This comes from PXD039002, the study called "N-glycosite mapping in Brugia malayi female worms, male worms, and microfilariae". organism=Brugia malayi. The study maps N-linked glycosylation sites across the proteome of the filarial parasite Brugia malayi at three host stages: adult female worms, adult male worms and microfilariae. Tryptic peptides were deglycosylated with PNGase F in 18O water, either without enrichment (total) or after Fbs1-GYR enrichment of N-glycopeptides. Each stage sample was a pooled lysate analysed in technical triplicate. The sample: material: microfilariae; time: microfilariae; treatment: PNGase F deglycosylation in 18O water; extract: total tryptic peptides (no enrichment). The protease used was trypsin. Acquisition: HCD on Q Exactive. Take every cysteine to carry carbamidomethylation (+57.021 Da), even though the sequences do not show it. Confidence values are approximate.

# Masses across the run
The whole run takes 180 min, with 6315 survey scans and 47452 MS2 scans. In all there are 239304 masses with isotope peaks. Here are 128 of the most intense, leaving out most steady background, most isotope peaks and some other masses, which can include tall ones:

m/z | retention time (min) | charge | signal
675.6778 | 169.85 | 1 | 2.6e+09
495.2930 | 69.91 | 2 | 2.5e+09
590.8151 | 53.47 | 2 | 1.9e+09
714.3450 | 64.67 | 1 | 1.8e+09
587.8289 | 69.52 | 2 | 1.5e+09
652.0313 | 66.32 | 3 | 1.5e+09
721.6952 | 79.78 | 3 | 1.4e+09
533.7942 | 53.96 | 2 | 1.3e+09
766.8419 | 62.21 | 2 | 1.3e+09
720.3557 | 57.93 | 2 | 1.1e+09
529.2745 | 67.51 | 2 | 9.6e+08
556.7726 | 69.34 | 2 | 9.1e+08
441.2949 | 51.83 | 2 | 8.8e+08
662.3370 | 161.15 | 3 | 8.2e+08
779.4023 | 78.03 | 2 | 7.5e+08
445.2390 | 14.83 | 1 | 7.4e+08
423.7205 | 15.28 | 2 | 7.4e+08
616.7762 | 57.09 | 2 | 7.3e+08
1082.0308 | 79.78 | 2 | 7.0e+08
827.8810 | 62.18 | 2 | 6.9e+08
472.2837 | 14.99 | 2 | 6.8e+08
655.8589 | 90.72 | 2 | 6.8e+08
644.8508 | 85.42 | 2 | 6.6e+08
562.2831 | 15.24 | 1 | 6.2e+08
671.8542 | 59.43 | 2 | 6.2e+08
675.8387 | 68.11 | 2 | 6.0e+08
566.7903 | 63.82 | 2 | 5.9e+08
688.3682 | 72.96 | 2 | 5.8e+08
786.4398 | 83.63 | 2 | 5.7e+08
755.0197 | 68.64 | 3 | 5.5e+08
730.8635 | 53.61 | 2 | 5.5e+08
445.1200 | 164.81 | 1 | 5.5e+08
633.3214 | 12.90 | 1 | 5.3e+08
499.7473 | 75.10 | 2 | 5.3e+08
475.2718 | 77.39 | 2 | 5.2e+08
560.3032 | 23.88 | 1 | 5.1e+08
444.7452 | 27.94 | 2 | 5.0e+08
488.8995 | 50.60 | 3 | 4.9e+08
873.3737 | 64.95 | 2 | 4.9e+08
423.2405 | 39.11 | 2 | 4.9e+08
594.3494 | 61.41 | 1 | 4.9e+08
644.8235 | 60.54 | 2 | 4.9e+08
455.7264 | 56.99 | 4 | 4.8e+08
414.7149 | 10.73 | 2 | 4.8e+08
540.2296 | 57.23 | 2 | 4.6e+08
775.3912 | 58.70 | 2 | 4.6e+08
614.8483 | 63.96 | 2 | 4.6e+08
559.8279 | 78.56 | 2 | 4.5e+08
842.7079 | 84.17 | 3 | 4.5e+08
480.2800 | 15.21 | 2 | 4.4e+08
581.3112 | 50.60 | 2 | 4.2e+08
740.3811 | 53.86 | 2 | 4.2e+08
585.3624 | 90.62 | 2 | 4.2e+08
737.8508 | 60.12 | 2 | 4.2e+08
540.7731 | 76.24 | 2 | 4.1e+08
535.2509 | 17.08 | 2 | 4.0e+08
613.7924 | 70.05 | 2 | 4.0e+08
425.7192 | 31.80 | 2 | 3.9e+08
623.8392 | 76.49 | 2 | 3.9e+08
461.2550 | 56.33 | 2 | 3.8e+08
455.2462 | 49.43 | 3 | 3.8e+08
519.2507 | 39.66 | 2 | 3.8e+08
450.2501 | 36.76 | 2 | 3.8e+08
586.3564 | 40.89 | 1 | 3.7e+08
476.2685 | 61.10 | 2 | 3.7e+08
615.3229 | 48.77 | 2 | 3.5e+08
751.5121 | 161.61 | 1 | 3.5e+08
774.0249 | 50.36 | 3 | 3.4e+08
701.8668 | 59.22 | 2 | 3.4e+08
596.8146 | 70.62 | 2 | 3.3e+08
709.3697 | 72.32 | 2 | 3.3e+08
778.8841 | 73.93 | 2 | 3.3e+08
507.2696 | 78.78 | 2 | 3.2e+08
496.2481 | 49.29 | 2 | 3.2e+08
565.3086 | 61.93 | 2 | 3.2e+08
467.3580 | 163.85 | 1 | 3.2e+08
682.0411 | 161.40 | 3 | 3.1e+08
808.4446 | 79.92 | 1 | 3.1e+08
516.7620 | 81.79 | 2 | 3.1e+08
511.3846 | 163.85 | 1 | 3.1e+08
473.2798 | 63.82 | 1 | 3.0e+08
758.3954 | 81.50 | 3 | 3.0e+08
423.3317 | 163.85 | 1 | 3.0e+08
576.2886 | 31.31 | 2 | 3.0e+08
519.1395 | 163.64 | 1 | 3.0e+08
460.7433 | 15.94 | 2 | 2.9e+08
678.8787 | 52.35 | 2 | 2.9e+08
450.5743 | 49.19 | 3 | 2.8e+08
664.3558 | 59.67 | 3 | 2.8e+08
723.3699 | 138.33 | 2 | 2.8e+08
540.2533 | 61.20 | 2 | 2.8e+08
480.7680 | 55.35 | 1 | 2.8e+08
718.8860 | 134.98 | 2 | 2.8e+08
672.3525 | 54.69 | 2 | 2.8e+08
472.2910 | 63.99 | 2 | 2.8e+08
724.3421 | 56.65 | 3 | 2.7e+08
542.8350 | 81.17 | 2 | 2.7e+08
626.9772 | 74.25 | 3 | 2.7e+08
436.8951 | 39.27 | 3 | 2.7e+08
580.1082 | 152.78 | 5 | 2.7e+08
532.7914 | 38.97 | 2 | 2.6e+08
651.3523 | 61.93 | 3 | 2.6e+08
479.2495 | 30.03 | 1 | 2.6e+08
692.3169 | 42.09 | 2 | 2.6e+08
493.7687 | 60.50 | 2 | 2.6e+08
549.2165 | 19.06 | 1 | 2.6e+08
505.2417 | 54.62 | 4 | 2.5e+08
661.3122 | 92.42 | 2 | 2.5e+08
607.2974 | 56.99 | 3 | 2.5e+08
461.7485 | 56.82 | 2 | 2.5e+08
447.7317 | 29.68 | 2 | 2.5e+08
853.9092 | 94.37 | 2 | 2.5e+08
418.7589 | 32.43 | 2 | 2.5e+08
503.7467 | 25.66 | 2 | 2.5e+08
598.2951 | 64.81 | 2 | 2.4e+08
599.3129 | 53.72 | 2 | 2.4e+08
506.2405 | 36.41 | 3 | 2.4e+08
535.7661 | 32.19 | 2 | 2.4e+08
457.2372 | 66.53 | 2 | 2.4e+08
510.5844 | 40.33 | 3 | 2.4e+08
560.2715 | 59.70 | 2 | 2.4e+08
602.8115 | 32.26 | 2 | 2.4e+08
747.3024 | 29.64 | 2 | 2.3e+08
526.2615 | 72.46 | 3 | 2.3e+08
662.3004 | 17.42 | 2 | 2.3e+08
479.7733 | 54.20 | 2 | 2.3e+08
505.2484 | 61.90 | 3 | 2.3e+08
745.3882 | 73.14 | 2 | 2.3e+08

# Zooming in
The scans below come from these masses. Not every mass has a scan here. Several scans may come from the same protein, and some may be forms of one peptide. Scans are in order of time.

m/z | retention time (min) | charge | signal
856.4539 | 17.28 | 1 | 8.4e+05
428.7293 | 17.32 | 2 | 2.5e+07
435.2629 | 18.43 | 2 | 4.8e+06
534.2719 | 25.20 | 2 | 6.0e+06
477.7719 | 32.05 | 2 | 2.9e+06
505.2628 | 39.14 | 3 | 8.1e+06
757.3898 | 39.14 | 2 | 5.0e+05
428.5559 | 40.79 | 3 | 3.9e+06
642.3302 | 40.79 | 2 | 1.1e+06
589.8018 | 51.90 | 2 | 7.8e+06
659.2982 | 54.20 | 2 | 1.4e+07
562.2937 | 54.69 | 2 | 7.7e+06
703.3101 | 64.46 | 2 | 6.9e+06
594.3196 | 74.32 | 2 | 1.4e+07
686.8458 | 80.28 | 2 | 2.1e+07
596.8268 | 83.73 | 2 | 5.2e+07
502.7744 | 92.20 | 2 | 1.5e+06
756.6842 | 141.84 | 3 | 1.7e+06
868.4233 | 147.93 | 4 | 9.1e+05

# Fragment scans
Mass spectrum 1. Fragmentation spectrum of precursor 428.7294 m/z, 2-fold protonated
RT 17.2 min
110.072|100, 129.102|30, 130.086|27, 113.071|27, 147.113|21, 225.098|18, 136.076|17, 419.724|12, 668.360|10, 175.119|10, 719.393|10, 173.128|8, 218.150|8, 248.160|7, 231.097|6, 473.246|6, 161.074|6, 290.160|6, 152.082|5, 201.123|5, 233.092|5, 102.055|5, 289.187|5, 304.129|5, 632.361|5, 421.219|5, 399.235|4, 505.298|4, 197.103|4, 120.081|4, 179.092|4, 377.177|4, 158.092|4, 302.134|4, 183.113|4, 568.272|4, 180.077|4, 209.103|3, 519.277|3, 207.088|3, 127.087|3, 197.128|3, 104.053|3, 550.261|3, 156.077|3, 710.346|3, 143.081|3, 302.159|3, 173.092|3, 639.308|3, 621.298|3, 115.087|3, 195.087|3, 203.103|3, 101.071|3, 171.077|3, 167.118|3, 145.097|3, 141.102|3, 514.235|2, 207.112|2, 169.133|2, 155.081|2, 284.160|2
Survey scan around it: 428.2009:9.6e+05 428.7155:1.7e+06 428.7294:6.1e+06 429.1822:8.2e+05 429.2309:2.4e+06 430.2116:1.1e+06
Assigned peaks:
110.072  imm H
129.102  y1-18
130.086  y1-17
147.113  y1
225.098  b2
419.724  parent-18^2
719.393  y7
218.150  y2
231.097  TE internal
201.123  y2-17
102.055  imm E
289.187  y3
632.361  y6
421.219  b4-18
197.103  a2
302.134  TEA internal
568.272  b5
519.277  y5
207.088  b2-18
550.261  b5-18
710.346  b7
143.081  AA internal
639.308  b6
621.298  b6-18
115.087  AA-28 internal
203.103  TE-28 internal
Candidate: HSITEAAK, probability 99%
Protein: T-complex protein 1 subunit alpha (Bma-cct-1, A0A0K0JJG4)

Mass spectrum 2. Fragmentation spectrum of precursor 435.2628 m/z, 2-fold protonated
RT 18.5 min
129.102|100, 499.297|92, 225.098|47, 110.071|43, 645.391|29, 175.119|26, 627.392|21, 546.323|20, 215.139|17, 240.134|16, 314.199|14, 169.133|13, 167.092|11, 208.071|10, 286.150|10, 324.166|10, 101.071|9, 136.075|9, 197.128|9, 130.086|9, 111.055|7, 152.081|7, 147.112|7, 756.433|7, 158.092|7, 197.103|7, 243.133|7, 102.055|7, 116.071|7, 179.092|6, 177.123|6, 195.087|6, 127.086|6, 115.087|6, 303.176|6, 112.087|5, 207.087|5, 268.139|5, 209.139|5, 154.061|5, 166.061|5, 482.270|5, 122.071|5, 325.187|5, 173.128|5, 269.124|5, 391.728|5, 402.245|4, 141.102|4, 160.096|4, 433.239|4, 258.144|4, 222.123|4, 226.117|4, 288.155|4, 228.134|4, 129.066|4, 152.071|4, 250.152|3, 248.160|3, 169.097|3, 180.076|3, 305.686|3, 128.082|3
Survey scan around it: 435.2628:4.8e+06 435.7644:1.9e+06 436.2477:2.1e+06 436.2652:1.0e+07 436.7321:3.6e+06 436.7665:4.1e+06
Assigned peaks:
499.297  y4
175.119  y1
627.392  y5
215.139  a2
314.199  y5^2
286.150  y2-17
101.071  imm Q
756.433  y6
158.092  y1-17
243.133  b2
102.055  imm E
303.176  y2
112.087  imm R-17
482.270  y4-17
325.187  PVQ internal
402.245  y3
250.152  y4^2
305.686  y5-17^2
Candidate: LEKPVQR, probability 98%
Protein: T-complex protein 1 subunit alpha (Bma-cct-1, A0A0K0JJG4)

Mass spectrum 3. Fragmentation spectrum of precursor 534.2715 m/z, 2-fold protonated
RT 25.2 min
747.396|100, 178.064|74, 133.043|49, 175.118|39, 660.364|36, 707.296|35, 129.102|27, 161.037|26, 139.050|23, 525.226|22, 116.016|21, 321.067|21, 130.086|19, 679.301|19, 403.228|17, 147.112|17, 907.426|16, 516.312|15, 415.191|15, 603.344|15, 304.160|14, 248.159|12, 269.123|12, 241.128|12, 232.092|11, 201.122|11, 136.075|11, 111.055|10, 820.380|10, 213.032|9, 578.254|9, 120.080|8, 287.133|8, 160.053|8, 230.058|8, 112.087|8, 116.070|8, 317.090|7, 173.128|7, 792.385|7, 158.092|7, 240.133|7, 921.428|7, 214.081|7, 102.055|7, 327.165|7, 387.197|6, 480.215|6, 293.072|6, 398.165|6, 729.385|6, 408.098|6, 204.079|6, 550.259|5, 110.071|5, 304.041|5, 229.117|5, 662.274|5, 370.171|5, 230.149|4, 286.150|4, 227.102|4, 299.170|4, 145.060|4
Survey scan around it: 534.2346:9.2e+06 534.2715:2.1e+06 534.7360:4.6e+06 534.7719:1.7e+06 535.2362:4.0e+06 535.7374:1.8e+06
Assigned peaks:
707.296  b5
129.102  y1-18
130.086  y1-17
679.301  a5
147.112  y1
415.191  b3
248.159  y2
269.123  b2-17
136.075  imm Y
820.380  b6
578.254  b4
112.087  imm R-17
792.385  a6
921.428  b7
102.055  imm E
387.197  a3
398.165  b3-17
550.259  a4
230.149  y2-18
286.150  b2
Candidate: REEYEITK, probability 99%
Protein: T-complex protein 1 subunit alpha (Bma-cct-1, A0A0K0JJG4)

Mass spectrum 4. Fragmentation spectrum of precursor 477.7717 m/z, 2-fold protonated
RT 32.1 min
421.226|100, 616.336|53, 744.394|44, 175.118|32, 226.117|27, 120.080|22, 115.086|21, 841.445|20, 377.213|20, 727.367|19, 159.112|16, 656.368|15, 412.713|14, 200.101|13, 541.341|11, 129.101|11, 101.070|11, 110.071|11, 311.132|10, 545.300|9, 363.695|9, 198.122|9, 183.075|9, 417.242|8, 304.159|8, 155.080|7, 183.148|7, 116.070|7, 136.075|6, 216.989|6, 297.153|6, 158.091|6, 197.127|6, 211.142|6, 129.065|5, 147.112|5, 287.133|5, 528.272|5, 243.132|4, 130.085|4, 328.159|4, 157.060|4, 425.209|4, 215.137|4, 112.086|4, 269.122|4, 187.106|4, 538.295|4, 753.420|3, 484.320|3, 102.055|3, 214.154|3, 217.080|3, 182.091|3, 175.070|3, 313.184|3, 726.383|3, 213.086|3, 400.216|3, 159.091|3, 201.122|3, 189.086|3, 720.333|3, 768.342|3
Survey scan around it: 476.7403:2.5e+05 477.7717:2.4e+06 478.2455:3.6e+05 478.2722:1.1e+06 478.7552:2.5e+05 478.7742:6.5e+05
Assigned peaks:
421.226  y7^2
616.336  y5
744.394  y6
175.118  y1
226.117  PQ internal
841.445  y7
727.367  y6-17
412.713  y7-17^2
200.101  QA internal
101.070  imm Q
545.300  y4
363.695  y6-18^2
198.122  PQ-28 internal
417.242  y3
304.159  y2
183.148  a2
297.153  PQA internal
158.091  y1-17
211.142  b2
287.133  y2-17
528.272  y4-17
243.132  IE internal
328.159  QAQ internal
425.209  PQAQ internal
215.137  IE-28 internal
112.086  imm R-17
538.295  b5
102.055  imm E
313.184  AQI internal
726.383  y6-18
400.216  y3-17
Candidate: IPQAQIER, probability 99%
Protein: Bm14824, isoform a (Bm14824, A0A0K0J1U2)

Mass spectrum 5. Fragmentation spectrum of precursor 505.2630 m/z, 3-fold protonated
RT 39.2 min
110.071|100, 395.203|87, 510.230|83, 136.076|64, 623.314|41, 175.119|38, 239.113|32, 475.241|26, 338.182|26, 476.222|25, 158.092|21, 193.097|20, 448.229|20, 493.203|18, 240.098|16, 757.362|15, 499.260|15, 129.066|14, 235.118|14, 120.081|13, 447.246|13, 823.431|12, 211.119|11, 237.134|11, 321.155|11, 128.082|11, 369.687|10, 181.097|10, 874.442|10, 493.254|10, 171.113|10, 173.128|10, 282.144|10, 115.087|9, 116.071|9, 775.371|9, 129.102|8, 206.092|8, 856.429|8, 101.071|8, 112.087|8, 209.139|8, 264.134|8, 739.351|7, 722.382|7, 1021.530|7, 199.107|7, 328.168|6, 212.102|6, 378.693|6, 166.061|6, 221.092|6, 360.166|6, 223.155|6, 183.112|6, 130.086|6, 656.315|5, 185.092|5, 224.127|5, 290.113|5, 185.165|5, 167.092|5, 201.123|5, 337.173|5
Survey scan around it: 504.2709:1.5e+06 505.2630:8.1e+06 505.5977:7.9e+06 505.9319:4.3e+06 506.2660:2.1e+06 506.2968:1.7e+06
Assigned peaks:
110.071  imm H
395.203  y3
510.230  y4
136.076  imm Y
623.314  y5
175.119  y1
239.113  b2-18
475.241  b4-18
338.182  y2
476.222  b4-17
158.092  y1-17
193.097  GY-28 internal
493.203  y4-17
240.098  b2-17
499.260  parent-18^3
235.118  HP internal
823.431  y7
237.134  VH internal
321.155  y2-17
181.097  PT-18 internal
874.442  b8-17
493.254  b4
171.113  PT-28 internal
173.128  TV-28 internal
775.371  b7-17
101.071  a1
112.087  imm R-17
209.139  VH-28 internal
722.382  y6
1021.530  y9
199.107  PT internal
221.092  GY internal
183.112  TV-18 internal
201.123  TV internal
337.173  b6-18^2
Candidate: QQVHPTTVIN(deam)GYR, probability 99%
Protein: T-complex protein 1 subunit alpha (Bma-cct-1, A0A0K0JJG4)

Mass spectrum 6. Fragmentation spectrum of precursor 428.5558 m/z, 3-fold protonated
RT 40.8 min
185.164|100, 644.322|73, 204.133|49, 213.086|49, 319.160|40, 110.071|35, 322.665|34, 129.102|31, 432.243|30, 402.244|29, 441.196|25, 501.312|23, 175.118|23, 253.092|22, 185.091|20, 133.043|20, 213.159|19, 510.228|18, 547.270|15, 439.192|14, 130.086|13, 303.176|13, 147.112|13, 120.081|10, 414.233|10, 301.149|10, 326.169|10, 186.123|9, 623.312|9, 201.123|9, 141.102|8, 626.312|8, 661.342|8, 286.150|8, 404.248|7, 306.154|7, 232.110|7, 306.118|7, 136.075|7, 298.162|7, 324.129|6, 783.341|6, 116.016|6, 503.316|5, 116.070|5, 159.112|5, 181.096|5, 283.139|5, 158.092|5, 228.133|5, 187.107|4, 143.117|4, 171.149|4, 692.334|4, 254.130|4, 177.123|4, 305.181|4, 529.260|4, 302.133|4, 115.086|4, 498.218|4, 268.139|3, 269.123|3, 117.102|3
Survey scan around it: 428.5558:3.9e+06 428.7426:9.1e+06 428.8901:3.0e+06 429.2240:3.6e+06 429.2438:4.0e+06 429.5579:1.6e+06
Assigned peaks:
644.322  y5-17
110.071  imm H
322.665  y5-17^2
402.244  y3
501.312  y4
175.118  y1
133.043  imm C(cam)
510.228  b5
439.192  b4
303.176  y2
623.312  b6
661.342  y5
286.150  y2-17
306.154  b3-18
324.129  HDA internal
783.341  b7
159.112  a2
158.092  y1-17
187.107  b2
Candidate: SVHDALCVVQR, probability 99%
Protein: T-complex protein 1 subunit alpha (Bma-cct-1, A0A0K0JJG4)

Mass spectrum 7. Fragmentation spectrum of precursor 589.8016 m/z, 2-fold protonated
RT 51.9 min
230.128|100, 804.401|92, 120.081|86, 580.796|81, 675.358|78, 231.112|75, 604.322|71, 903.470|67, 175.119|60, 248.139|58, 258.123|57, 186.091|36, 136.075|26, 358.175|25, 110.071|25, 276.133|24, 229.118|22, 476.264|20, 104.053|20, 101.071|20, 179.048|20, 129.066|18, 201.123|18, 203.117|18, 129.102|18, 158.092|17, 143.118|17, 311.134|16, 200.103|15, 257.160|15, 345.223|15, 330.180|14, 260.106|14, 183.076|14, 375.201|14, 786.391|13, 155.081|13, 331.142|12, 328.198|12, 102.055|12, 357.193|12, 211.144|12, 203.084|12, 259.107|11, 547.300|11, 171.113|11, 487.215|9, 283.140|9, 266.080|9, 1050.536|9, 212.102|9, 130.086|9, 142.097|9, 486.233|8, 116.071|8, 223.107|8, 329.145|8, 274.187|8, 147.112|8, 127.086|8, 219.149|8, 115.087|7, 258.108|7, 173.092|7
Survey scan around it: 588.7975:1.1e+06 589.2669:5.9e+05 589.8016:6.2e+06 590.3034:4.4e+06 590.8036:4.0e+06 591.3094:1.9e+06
Assigned peaks:
804.401  y8
120.081  imm F
580.796  parent-18^2
675.358  y7
604.322  y6
903.470  y9
175.119  y1
248.139  a2
258.123  b2-18
358.175  b3-17
276.133  b2
229.118  VE internal
476.264  y4
104.053  imm M
101.071  a1
129.066  AG internal
201.123  VE-28 internal
158.092  y1-17
143.118  AV-28 internal
200.103  AGA internal
257.160  y2-17
345.223  y3
260.106  GAM internal
375.201  b3
786.391  y8-18
331.142  AGAM internal
328.198  y3-17
102.055  imm E
357.193  b3-18
203.084  AM internal
259.107  b2-17
547.300  y5
171.113  AV internal
487.215  b4-17
1050.536  y10
486.233  b4-18
329.145  EAGA internal
274.187  y2
258.108  EAG internal
Candidate: QFVEAGAMAVR, probability 99%
Protein: T-complex protein 1 subunit alpha (Bma-cct-1, A0A0K0JJG4)

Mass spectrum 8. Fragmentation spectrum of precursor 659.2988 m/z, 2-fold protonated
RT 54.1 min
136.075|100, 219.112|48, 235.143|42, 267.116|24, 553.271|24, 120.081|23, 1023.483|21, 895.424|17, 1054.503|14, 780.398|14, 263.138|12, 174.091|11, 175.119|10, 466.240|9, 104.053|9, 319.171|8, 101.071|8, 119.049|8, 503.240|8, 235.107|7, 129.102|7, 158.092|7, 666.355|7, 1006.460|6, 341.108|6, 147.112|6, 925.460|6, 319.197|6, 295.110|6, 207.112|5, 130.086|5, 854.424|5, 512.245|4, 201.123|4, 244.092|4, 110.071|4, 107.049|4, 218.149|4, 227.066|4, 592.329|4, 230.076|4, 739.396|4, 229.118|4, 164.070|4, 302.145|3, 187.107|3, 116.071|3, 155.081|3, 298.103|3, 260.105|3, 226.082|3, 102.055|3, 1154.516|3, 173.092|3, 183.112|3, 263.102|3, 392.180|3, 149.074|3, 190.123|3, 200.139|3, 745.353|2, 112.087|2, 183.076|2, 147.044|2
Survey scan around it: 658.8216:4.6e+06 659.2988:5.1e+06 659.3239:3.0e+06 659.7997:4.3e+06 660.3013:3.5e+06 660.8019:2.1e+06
Assigned peaks:
136.075  imm Y
267.116  a2
553.271  y5
120.081  imm F
1023.483  y9
895.424  y8
780.398  y7
175.119  y1
466.240  y4
104.053  imm M
319.171  y3
101.071  imm Q
503.240  y9-18^2
235.107  SF internal
158.092  y1-17
666.355  y6
1006.460  y9-17
295.110  b2
207.112  SF-28 internal
512.245  y9^2
201.123  LS internal
244.092  QD internal
230.076  DN internal
302.145  y3-17
260.105  MQ internal
1154.516  y10
183.112  LS-18 internal
112.087  imm R-17
Candidate: YMQDNLSFGSR, probability 99%
Protein: T-complex protein 1 subunit alpha (Bma-cct-1, A0A0K0JJG4)
Another precursor seems to contribute: YVEADFSSVTAK [z=2] - y1 147.112, y2 218.149, b2 263.138, y3 319.197, b3 392.180, y6 592.329, y7 739.396, y8 854.424, y9 925.460, y10 1054.503

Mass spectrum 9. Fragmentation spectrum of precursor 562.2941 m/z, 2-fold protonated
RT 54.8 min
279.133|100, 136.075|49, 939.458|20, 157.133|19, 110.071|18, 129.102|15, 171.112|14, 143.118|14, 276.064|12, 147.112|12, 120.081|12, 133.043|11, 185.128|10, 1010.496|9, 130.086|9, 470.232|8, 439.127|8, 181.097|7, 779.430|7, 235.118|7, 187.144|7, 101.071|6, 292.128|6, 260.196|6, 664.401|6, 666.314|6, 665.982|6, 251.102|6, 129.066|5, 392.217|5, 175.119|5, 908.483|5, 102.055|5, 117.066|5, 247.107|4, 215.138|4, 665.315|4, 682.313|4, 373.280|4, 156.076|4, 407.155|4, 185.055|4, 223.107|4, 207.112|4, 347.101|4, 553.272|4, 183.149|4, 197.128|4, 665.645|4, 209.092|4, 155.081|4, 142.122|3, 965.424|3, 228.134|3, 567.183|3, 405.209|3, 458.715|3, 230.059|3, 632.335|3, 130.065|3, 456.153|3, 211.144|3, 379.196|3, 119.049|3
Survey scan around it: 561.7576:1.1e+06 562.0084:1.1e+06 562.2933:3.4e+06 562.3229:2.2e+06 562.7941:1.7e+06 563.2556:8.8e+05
Assigned peaks:
136.075  imm Y
939.458  y7
157.133  a2
129.102  y1-18
147.112  y1
133.043  imm C(cam)
185.128  b2
1010.496  y8
130.086  y1-17
470.232  y7^2
439.127  CDY internal
779.430  y6
101.071  imm Q
260.196  y2
664.401  y5
373.280  y3
407.155  DYQ internal
347.101  ACD internal
567.183  CDYQ internal
Candidate: LACDYQILK, probability 99%
Protein: Bm14824, isoform a (Bm14824, A0A0K0J1U2)

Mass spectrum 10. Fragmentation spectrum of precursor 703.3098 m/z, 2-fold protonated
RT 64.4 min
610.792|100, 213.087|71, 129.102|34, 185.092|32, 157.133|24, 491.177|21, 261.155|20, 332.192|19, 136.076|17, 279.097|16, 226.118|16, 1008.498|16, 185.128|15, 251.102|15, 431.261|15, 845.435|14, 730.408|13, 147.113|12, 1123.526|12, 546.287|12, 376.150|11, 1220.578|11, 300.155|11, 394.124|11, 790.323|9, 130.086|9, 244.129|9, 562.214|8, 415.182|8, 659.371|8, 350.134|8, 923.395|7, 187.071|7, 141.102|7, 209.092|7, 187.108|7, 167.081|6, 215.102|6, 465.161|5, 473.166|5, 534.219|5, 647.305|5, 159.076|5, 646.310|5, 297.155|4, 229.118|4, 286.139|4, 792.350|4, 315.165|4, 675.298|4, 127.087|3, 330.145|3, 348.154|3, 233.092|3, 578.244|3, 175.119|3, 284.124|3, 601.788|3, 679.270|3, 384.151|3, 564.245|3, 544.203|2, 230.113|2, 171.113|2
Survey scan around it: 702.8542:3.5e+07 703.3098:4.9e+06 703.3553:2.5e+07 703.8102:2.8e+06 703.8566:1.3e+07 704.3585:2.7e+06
Assigned peaks:
923.395  y7
792.350  y6
127.087  a2
175.119  y1
679.270  y5
384.151  b4
564.245  y4
Candidate: GPNDVMLDEMER, probability 90%
Protein: T-complex protein 1 subunit alpha (Bma-cct-1, A0A0K0JJG4)
Another precursor seems to contribute: LAPDYDALDVANK [z=2] - y1 147.113, b2 185.128, y2 261.155, y3 332.192, y4 431.261, y5 546.287, y6 659.371, b6 675.298, y7 730.408, y8 845.435, y9 1008.498, y10 1123.526, y11 1220.578

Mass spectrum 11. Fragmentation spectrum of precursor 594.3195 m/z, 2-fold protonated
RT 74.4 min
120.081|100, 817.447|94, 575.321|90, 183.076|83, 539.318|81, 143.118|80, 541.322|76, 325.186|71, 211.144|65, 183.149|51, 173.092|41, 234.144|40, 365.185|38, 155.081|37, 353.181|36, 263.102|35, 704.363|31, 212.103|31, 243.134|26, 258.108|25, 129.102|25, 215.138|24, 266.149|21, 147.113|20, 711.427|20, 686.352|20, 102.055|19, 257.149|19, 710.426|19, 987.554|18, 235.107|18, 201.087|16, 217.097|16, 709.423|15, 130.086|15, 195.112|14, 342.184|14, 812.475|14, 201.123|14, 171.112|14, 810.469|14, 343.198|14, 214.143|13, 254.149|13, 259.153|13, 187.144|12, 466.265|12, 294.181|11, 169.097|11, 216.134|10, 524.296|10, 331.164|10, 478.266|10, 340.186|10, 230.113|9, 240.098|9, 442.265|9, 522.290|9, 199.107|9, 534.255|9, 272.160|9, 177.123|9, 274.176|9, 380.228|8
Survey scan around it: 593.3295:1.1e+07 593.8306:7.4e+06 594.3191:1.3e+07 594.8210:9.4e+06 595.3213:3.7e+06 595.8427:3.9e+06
Assigned peaks:
817.447  y7
575.321  y5
183.076  b2-18
173.092  a2
234.144  y2
365.185  y3
353.181  b4-18
704.363  y6
258.108  b3
129.102  y1-18
147.113  y1
686.352  y6-18
102.055  a1
987.554  y9
201.087  b2
130.086  y1-17
342.184  PLM internal
466.265  b5-18
216.134  y2-18
478.266  y4
340.186  LEP internal
230.113  a3
240.098  b3-18
Candidate: EAGILEPLMSK, probability 99%
Protein: T-complex protein 1 subunit alpha (Bma-cct-1, A0A0K0JJG4)

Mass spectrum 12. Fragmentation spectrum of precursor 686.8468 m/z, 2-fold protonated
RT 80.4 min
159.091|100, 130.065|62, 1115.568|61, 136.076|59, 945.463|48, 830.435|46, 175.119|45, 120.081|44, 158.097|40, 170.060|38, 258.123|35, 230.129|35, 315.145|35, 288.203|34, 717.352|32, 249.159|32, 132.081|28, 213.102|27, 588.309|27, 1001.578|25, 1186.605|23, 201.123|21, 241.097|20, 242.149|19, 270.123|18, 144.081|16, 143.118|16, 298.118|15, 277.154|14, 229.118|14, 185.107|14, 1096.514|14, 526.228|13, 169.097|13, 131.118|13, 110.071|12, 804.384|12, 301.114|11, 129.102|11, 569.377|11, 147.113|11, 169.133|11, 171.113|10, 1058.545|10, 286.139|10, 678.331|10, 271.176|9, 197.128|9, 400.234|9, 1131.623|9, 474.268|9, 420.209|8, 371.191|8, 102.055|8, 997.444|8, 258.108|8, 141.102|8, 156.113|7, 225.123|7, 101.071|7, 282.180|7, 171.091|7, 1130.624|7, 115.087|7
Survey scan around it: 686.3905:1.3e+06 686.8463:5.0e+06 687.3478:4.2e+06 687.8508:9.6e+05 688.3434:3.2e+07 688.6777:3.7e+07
Assigned peaks:
159.091  imm W
1115.568  y10
945.463  y8
830.435  y7
175.119  y1
258.123  b2
230.129  a2
315.145  b3
288.203  y2
717.352  y6
588.309  y5
1186.605  y11
201.123  LD-28 internal
242.149  AGL internal
143.118  GL-28 internal
229.118  LD internal
301.114  ENG internal
171.113  GL internal
1058.545  y9
286.139  GLD internal
678.331  parent-17^2
271.176  y2-17
474.268  y4
102.055  imm E
Candidate: WAGLDLENGEIR, probability 99%
Protein: T-complex protein 1 subunit alpha (Bma-cct-1, A0A0K0JJG4)

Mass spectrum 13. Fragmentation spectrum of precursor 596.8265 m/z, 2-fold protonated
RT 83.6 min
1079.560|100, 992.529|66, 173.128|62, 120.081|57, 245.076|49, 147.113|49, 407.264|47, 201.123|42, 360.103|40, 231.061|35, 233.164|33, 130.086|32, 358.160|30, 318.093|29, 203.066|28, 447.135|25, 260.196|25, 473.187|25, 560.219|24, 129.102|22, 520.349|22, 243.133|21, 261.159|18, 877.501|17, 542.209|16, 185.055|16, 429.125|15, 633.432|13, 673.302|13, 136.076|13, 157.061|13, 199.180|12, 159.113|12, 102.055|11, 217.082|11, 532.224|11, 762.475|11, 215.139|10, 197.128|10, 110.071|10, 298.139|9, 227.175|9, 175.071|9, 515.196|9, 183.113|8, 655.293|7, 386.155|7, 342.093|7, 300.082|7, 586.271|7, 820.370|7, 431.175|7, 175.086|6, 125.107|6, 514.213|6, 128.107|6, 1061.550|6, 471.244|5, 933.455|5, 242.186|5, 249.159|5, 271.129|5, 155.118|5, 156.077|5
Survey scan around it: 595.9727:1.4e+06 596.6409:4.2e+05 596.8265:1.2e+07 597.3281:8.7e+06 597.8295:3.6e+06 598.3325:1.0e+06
Assigned peaks:
1079.560  y9
992.529  y8
173.128  a2
120.081  imm F
245.076  DE internal
147.113  y1
407.264  y3
201.123  b2
360.103  DDE internal
231.061  DD internal
233.164  IF-28 internal
130.086  y1-17
358.160  DEL internal
318.093  SDD internal
203.066  SD internal
447.135  SDDE internal
260.196  y2
473.187  DDEL internal
560.219  b5
129.102  y1-18
520.349  y4
243.133  EL internal
261.159  IF internal
877.501  y7
542.209  b5-18
185.055  SD-18 internal
633.432  y5
673.302  b6
199.180  LI-28 internal
102.055  imm E
217.082  DE-28 internal
532.224  a5
762.475  y6
215.139  EL-28 internal
298.139  b3-18
227.175  LI internal
175.071  SD-28 internal
183.113  b2-18
655.293  b6-18
342.093  DDE-18 internal
300.082  SDD-18 internal
431.175  b4
1061.550  y9-18
471.244  DELI internal
933.455  b8
242.186  y2-18
Candidate: ISDDELIFIK, probability 99%
Protein: T-complex protein 1 subunit alpha (Bma-cct-1, A0A0K0JJG4)

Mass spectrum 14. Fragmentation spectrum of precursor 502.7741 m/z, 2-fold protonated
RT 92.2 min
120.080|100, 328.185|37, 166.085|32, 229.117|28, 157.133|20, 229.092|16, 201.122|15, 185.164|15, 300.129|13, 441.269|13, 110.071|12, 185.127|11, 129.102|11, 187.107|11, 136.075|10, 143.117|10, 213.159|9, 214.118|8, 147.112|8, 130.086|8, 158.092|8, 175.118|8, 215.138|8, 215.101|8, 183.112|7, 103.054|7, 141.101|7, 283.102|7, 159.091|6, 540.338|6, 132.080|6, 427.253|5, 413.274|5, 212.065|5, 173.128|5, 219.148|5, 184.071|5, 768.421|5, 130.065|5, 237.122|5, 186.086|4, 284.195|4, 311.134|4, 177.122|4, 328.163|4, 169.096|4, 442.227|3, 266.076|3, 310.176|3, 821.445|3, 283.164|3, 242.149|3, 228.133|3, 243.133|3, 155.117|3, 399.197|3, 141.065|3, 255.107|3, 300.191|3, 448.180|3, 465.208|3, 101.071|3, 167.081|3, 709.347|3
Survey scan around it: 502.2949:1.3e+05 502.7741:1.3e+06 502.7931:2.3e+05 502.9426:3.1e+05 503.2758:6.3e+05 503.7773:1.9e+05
Assigned peaks:
120.080  imm F
328.185  b3
166.085  y1
229.117  b2
229.092  NN internal
201.122  a2
185.164  VL-28 internal
300.129  NNA internal
441.269  b4
187.107  DV-28 internal
213.159  VL internal
214.118  VN internal
158.092  NA-28 internal
215.101  DV internal
540.338  b5
427.253  DVLV internal
413.274  a4
768.421  b7
237.122  y2
186.086  NA internal
310.176  b3-18
821.445  b8-18
399.197  VNNA internal
300.191  a3
448.180  y4-17
465.208  y4
Candidate: LDVLVNNAF, probability 99%
Protein: Bm14824, isoform a (Bm14824, A0A0K0J1U2)

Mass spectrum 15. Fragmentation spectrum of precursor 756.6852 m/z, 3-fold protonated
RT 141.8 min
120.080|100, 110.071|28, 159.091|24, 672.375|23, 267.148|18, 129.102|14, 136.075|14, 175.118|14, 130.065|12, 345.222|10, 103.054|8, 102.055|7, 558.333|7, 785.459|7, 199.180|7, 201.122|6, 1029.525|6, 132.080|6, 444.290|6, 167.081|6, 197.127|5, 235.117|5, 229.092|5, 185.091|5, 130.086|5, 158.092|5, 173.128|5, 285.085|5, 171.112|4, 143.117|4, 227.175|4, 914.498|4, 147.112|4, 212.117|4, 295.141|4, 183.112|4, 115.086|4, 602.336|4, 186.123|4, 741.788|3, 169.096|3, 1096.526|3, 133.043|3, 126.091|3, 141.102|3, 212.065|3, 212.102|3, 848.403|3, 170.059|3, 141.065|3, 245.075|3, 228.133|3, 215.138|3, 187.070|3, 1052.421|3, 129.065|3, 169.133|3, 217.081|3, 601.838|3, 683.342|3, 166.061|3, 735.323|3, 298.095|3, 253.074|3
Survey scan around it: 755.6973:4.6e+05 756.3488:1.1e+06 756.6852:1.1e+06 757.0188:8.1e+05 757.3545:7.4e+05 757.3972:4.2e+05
Assigned peaks:
120.080  imm F
110.071  imm H
159.091  imm W
672.375  y6
267.148  a2
175.118  y1
345.222  y3
102.055  imm E
558.333  y5
785.459  y7
1029.525  y9
444.290  y4
167.081  PS-18 internal
235.117  HP internal
229.092  NN internal
185.091  PS internal
158.092  y1-17
171.112  GL internal
143.117  GL-28 internal
914.498  y8
295.141  b2
741.788  b11^2
133.043  imm C(cam)
245.075  DE internal
228.133  IN internal
1052.421  b8
217.081  DE-28 internal
298.095  CH internal
Candidate: FFECHPSFWDEINNVGLR via the M+1 peak, probability 99%
Protein: Bm14824, isoform a (Bm14824, A0A0K0J1U2)

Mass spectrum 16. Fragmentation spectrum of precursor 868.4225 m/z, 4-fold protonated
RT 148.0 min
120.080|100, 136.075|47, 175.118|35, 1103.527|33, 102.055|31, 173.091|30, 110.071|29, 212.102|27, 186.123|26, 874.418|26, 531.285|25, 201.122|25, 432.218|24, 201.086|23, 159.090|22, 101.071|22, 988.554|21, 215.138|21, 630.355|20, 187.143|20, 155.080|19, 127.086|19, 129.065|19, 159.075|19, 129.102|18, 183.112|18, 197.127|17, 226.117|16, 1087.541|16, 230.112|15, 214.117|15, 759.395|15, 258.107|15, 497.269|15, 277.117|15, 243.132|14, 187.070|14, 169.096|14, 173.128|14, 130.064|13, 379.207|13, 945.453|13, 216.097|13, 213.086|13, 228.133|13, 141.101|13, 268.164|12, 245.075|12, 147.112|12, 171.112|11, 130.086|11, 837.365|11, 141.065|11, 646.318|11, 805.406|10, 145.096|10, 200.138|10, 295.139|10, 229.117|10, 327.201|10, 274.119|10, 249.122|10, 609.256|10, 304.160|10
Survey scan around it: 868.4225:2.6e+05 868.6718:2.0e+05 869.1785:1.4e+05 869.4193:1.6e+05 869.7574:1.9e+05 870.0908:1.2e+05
Assigned peaks:
120.080  imm F
175.118  y1
1103.527  y10
102.055  imm E
173.091  b2
212.102  b3-18
874.418  y7
531.285  y4
432.218  y3
101.071  imm Q
630.355  y5
155.080  b2-18
1087.541  b12-18
230.112  b3
759.395  y6
258.107  EGA internal
497.269  b6-18
945.453  y8
646.318  b7
145.096  a2
327.201  VVQ internal
304.160  y2
Candidate: ATGATLMSSLATLEGAEAFESSQLGTADEVVQER via the M+1 peak, probability 90%
Protein: T-complex protein 1 subunit alpha (Bma-cct-1, A0A0K0JJG4)

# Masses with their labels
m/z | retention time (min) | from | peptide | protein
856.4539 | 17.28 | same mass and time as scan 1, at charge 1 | HSITEAAK | Bma-cct-1
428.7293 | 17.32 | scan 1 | HSITEAAK | Bma-cct-1
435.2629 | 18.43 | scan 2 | LEKPVQR | Bma-cct-1
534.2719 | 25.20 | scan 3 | REEYEITK | Bma-cct-1
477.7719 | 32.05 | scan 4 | IPQAQIER | Bm14824, isoform a (A0A0K0J1U2)
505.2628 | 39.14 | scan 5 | QQVHPTTVIN(deam)GYR | Bma-cct-1
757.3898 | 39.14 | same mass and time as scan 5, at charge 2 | QQVHPTTVIN(deam)GYR | Bma-cct-1
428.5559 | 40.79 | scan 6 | SVHDALCVVQR | Bma-cct-1
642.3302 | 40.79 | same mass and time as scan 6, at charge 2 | SVHDALCVVQR | Bma-cct-1
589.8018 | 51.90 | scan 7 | QFVEAGAMAVR | Bma-cct-1
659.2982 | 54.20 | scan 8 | YMQDNLSFGSR | Bma-cct-1
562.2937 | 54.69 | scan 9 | LACDYQILK | Bm14824, isoform a (A0A0K0J1U2)
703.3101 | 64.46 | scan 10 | GPNDVMLDEMER | Bma-cct-1
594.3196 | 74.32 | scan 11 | EAGILEPLMSK | Bma-cct-1
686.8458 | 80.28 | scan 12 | WAGLDLENGEIR | Bma-cct-1
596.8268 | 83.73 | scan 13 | ISDDELIFIK | Bma-cct-1
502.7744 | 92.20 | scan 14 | LDVLVNNAF | Bm14824, isoform a (A0A0K0J1U2)
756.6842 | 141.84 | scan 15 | FFECHPSFWDEINNVGLR via the M+1 peak | Bm14824, isoform a (A0A0K0J1U2)
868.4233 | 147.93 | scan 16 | ATGATLMSSLATLEGAEAFESSQLGTADEVVQER via the M+1 peak | Bma-cct-1

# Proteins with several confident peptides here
- Scans 1, 2, 3, 5, 6, 7, 8, 10, 11, 12, 13 and 16: 12 peptides of T-complex protein 1 subunit alpha (Bma-cct-1, A0A0K0JJG4). These scans cover residues 114-126, 135-145, 150-157, 269-276, 303-313, 326-369, 383-405, 489-500, 504-514 and 537-543 of its 552 residues.
- Scans 4, 9, 14 and 15: 4 peptides of Bm14824, isoform a (Bm14824, A0A0K0J1U2). These scans cover residues 126-134, 148-165, 256-263 and 281-289 of its 357 residues.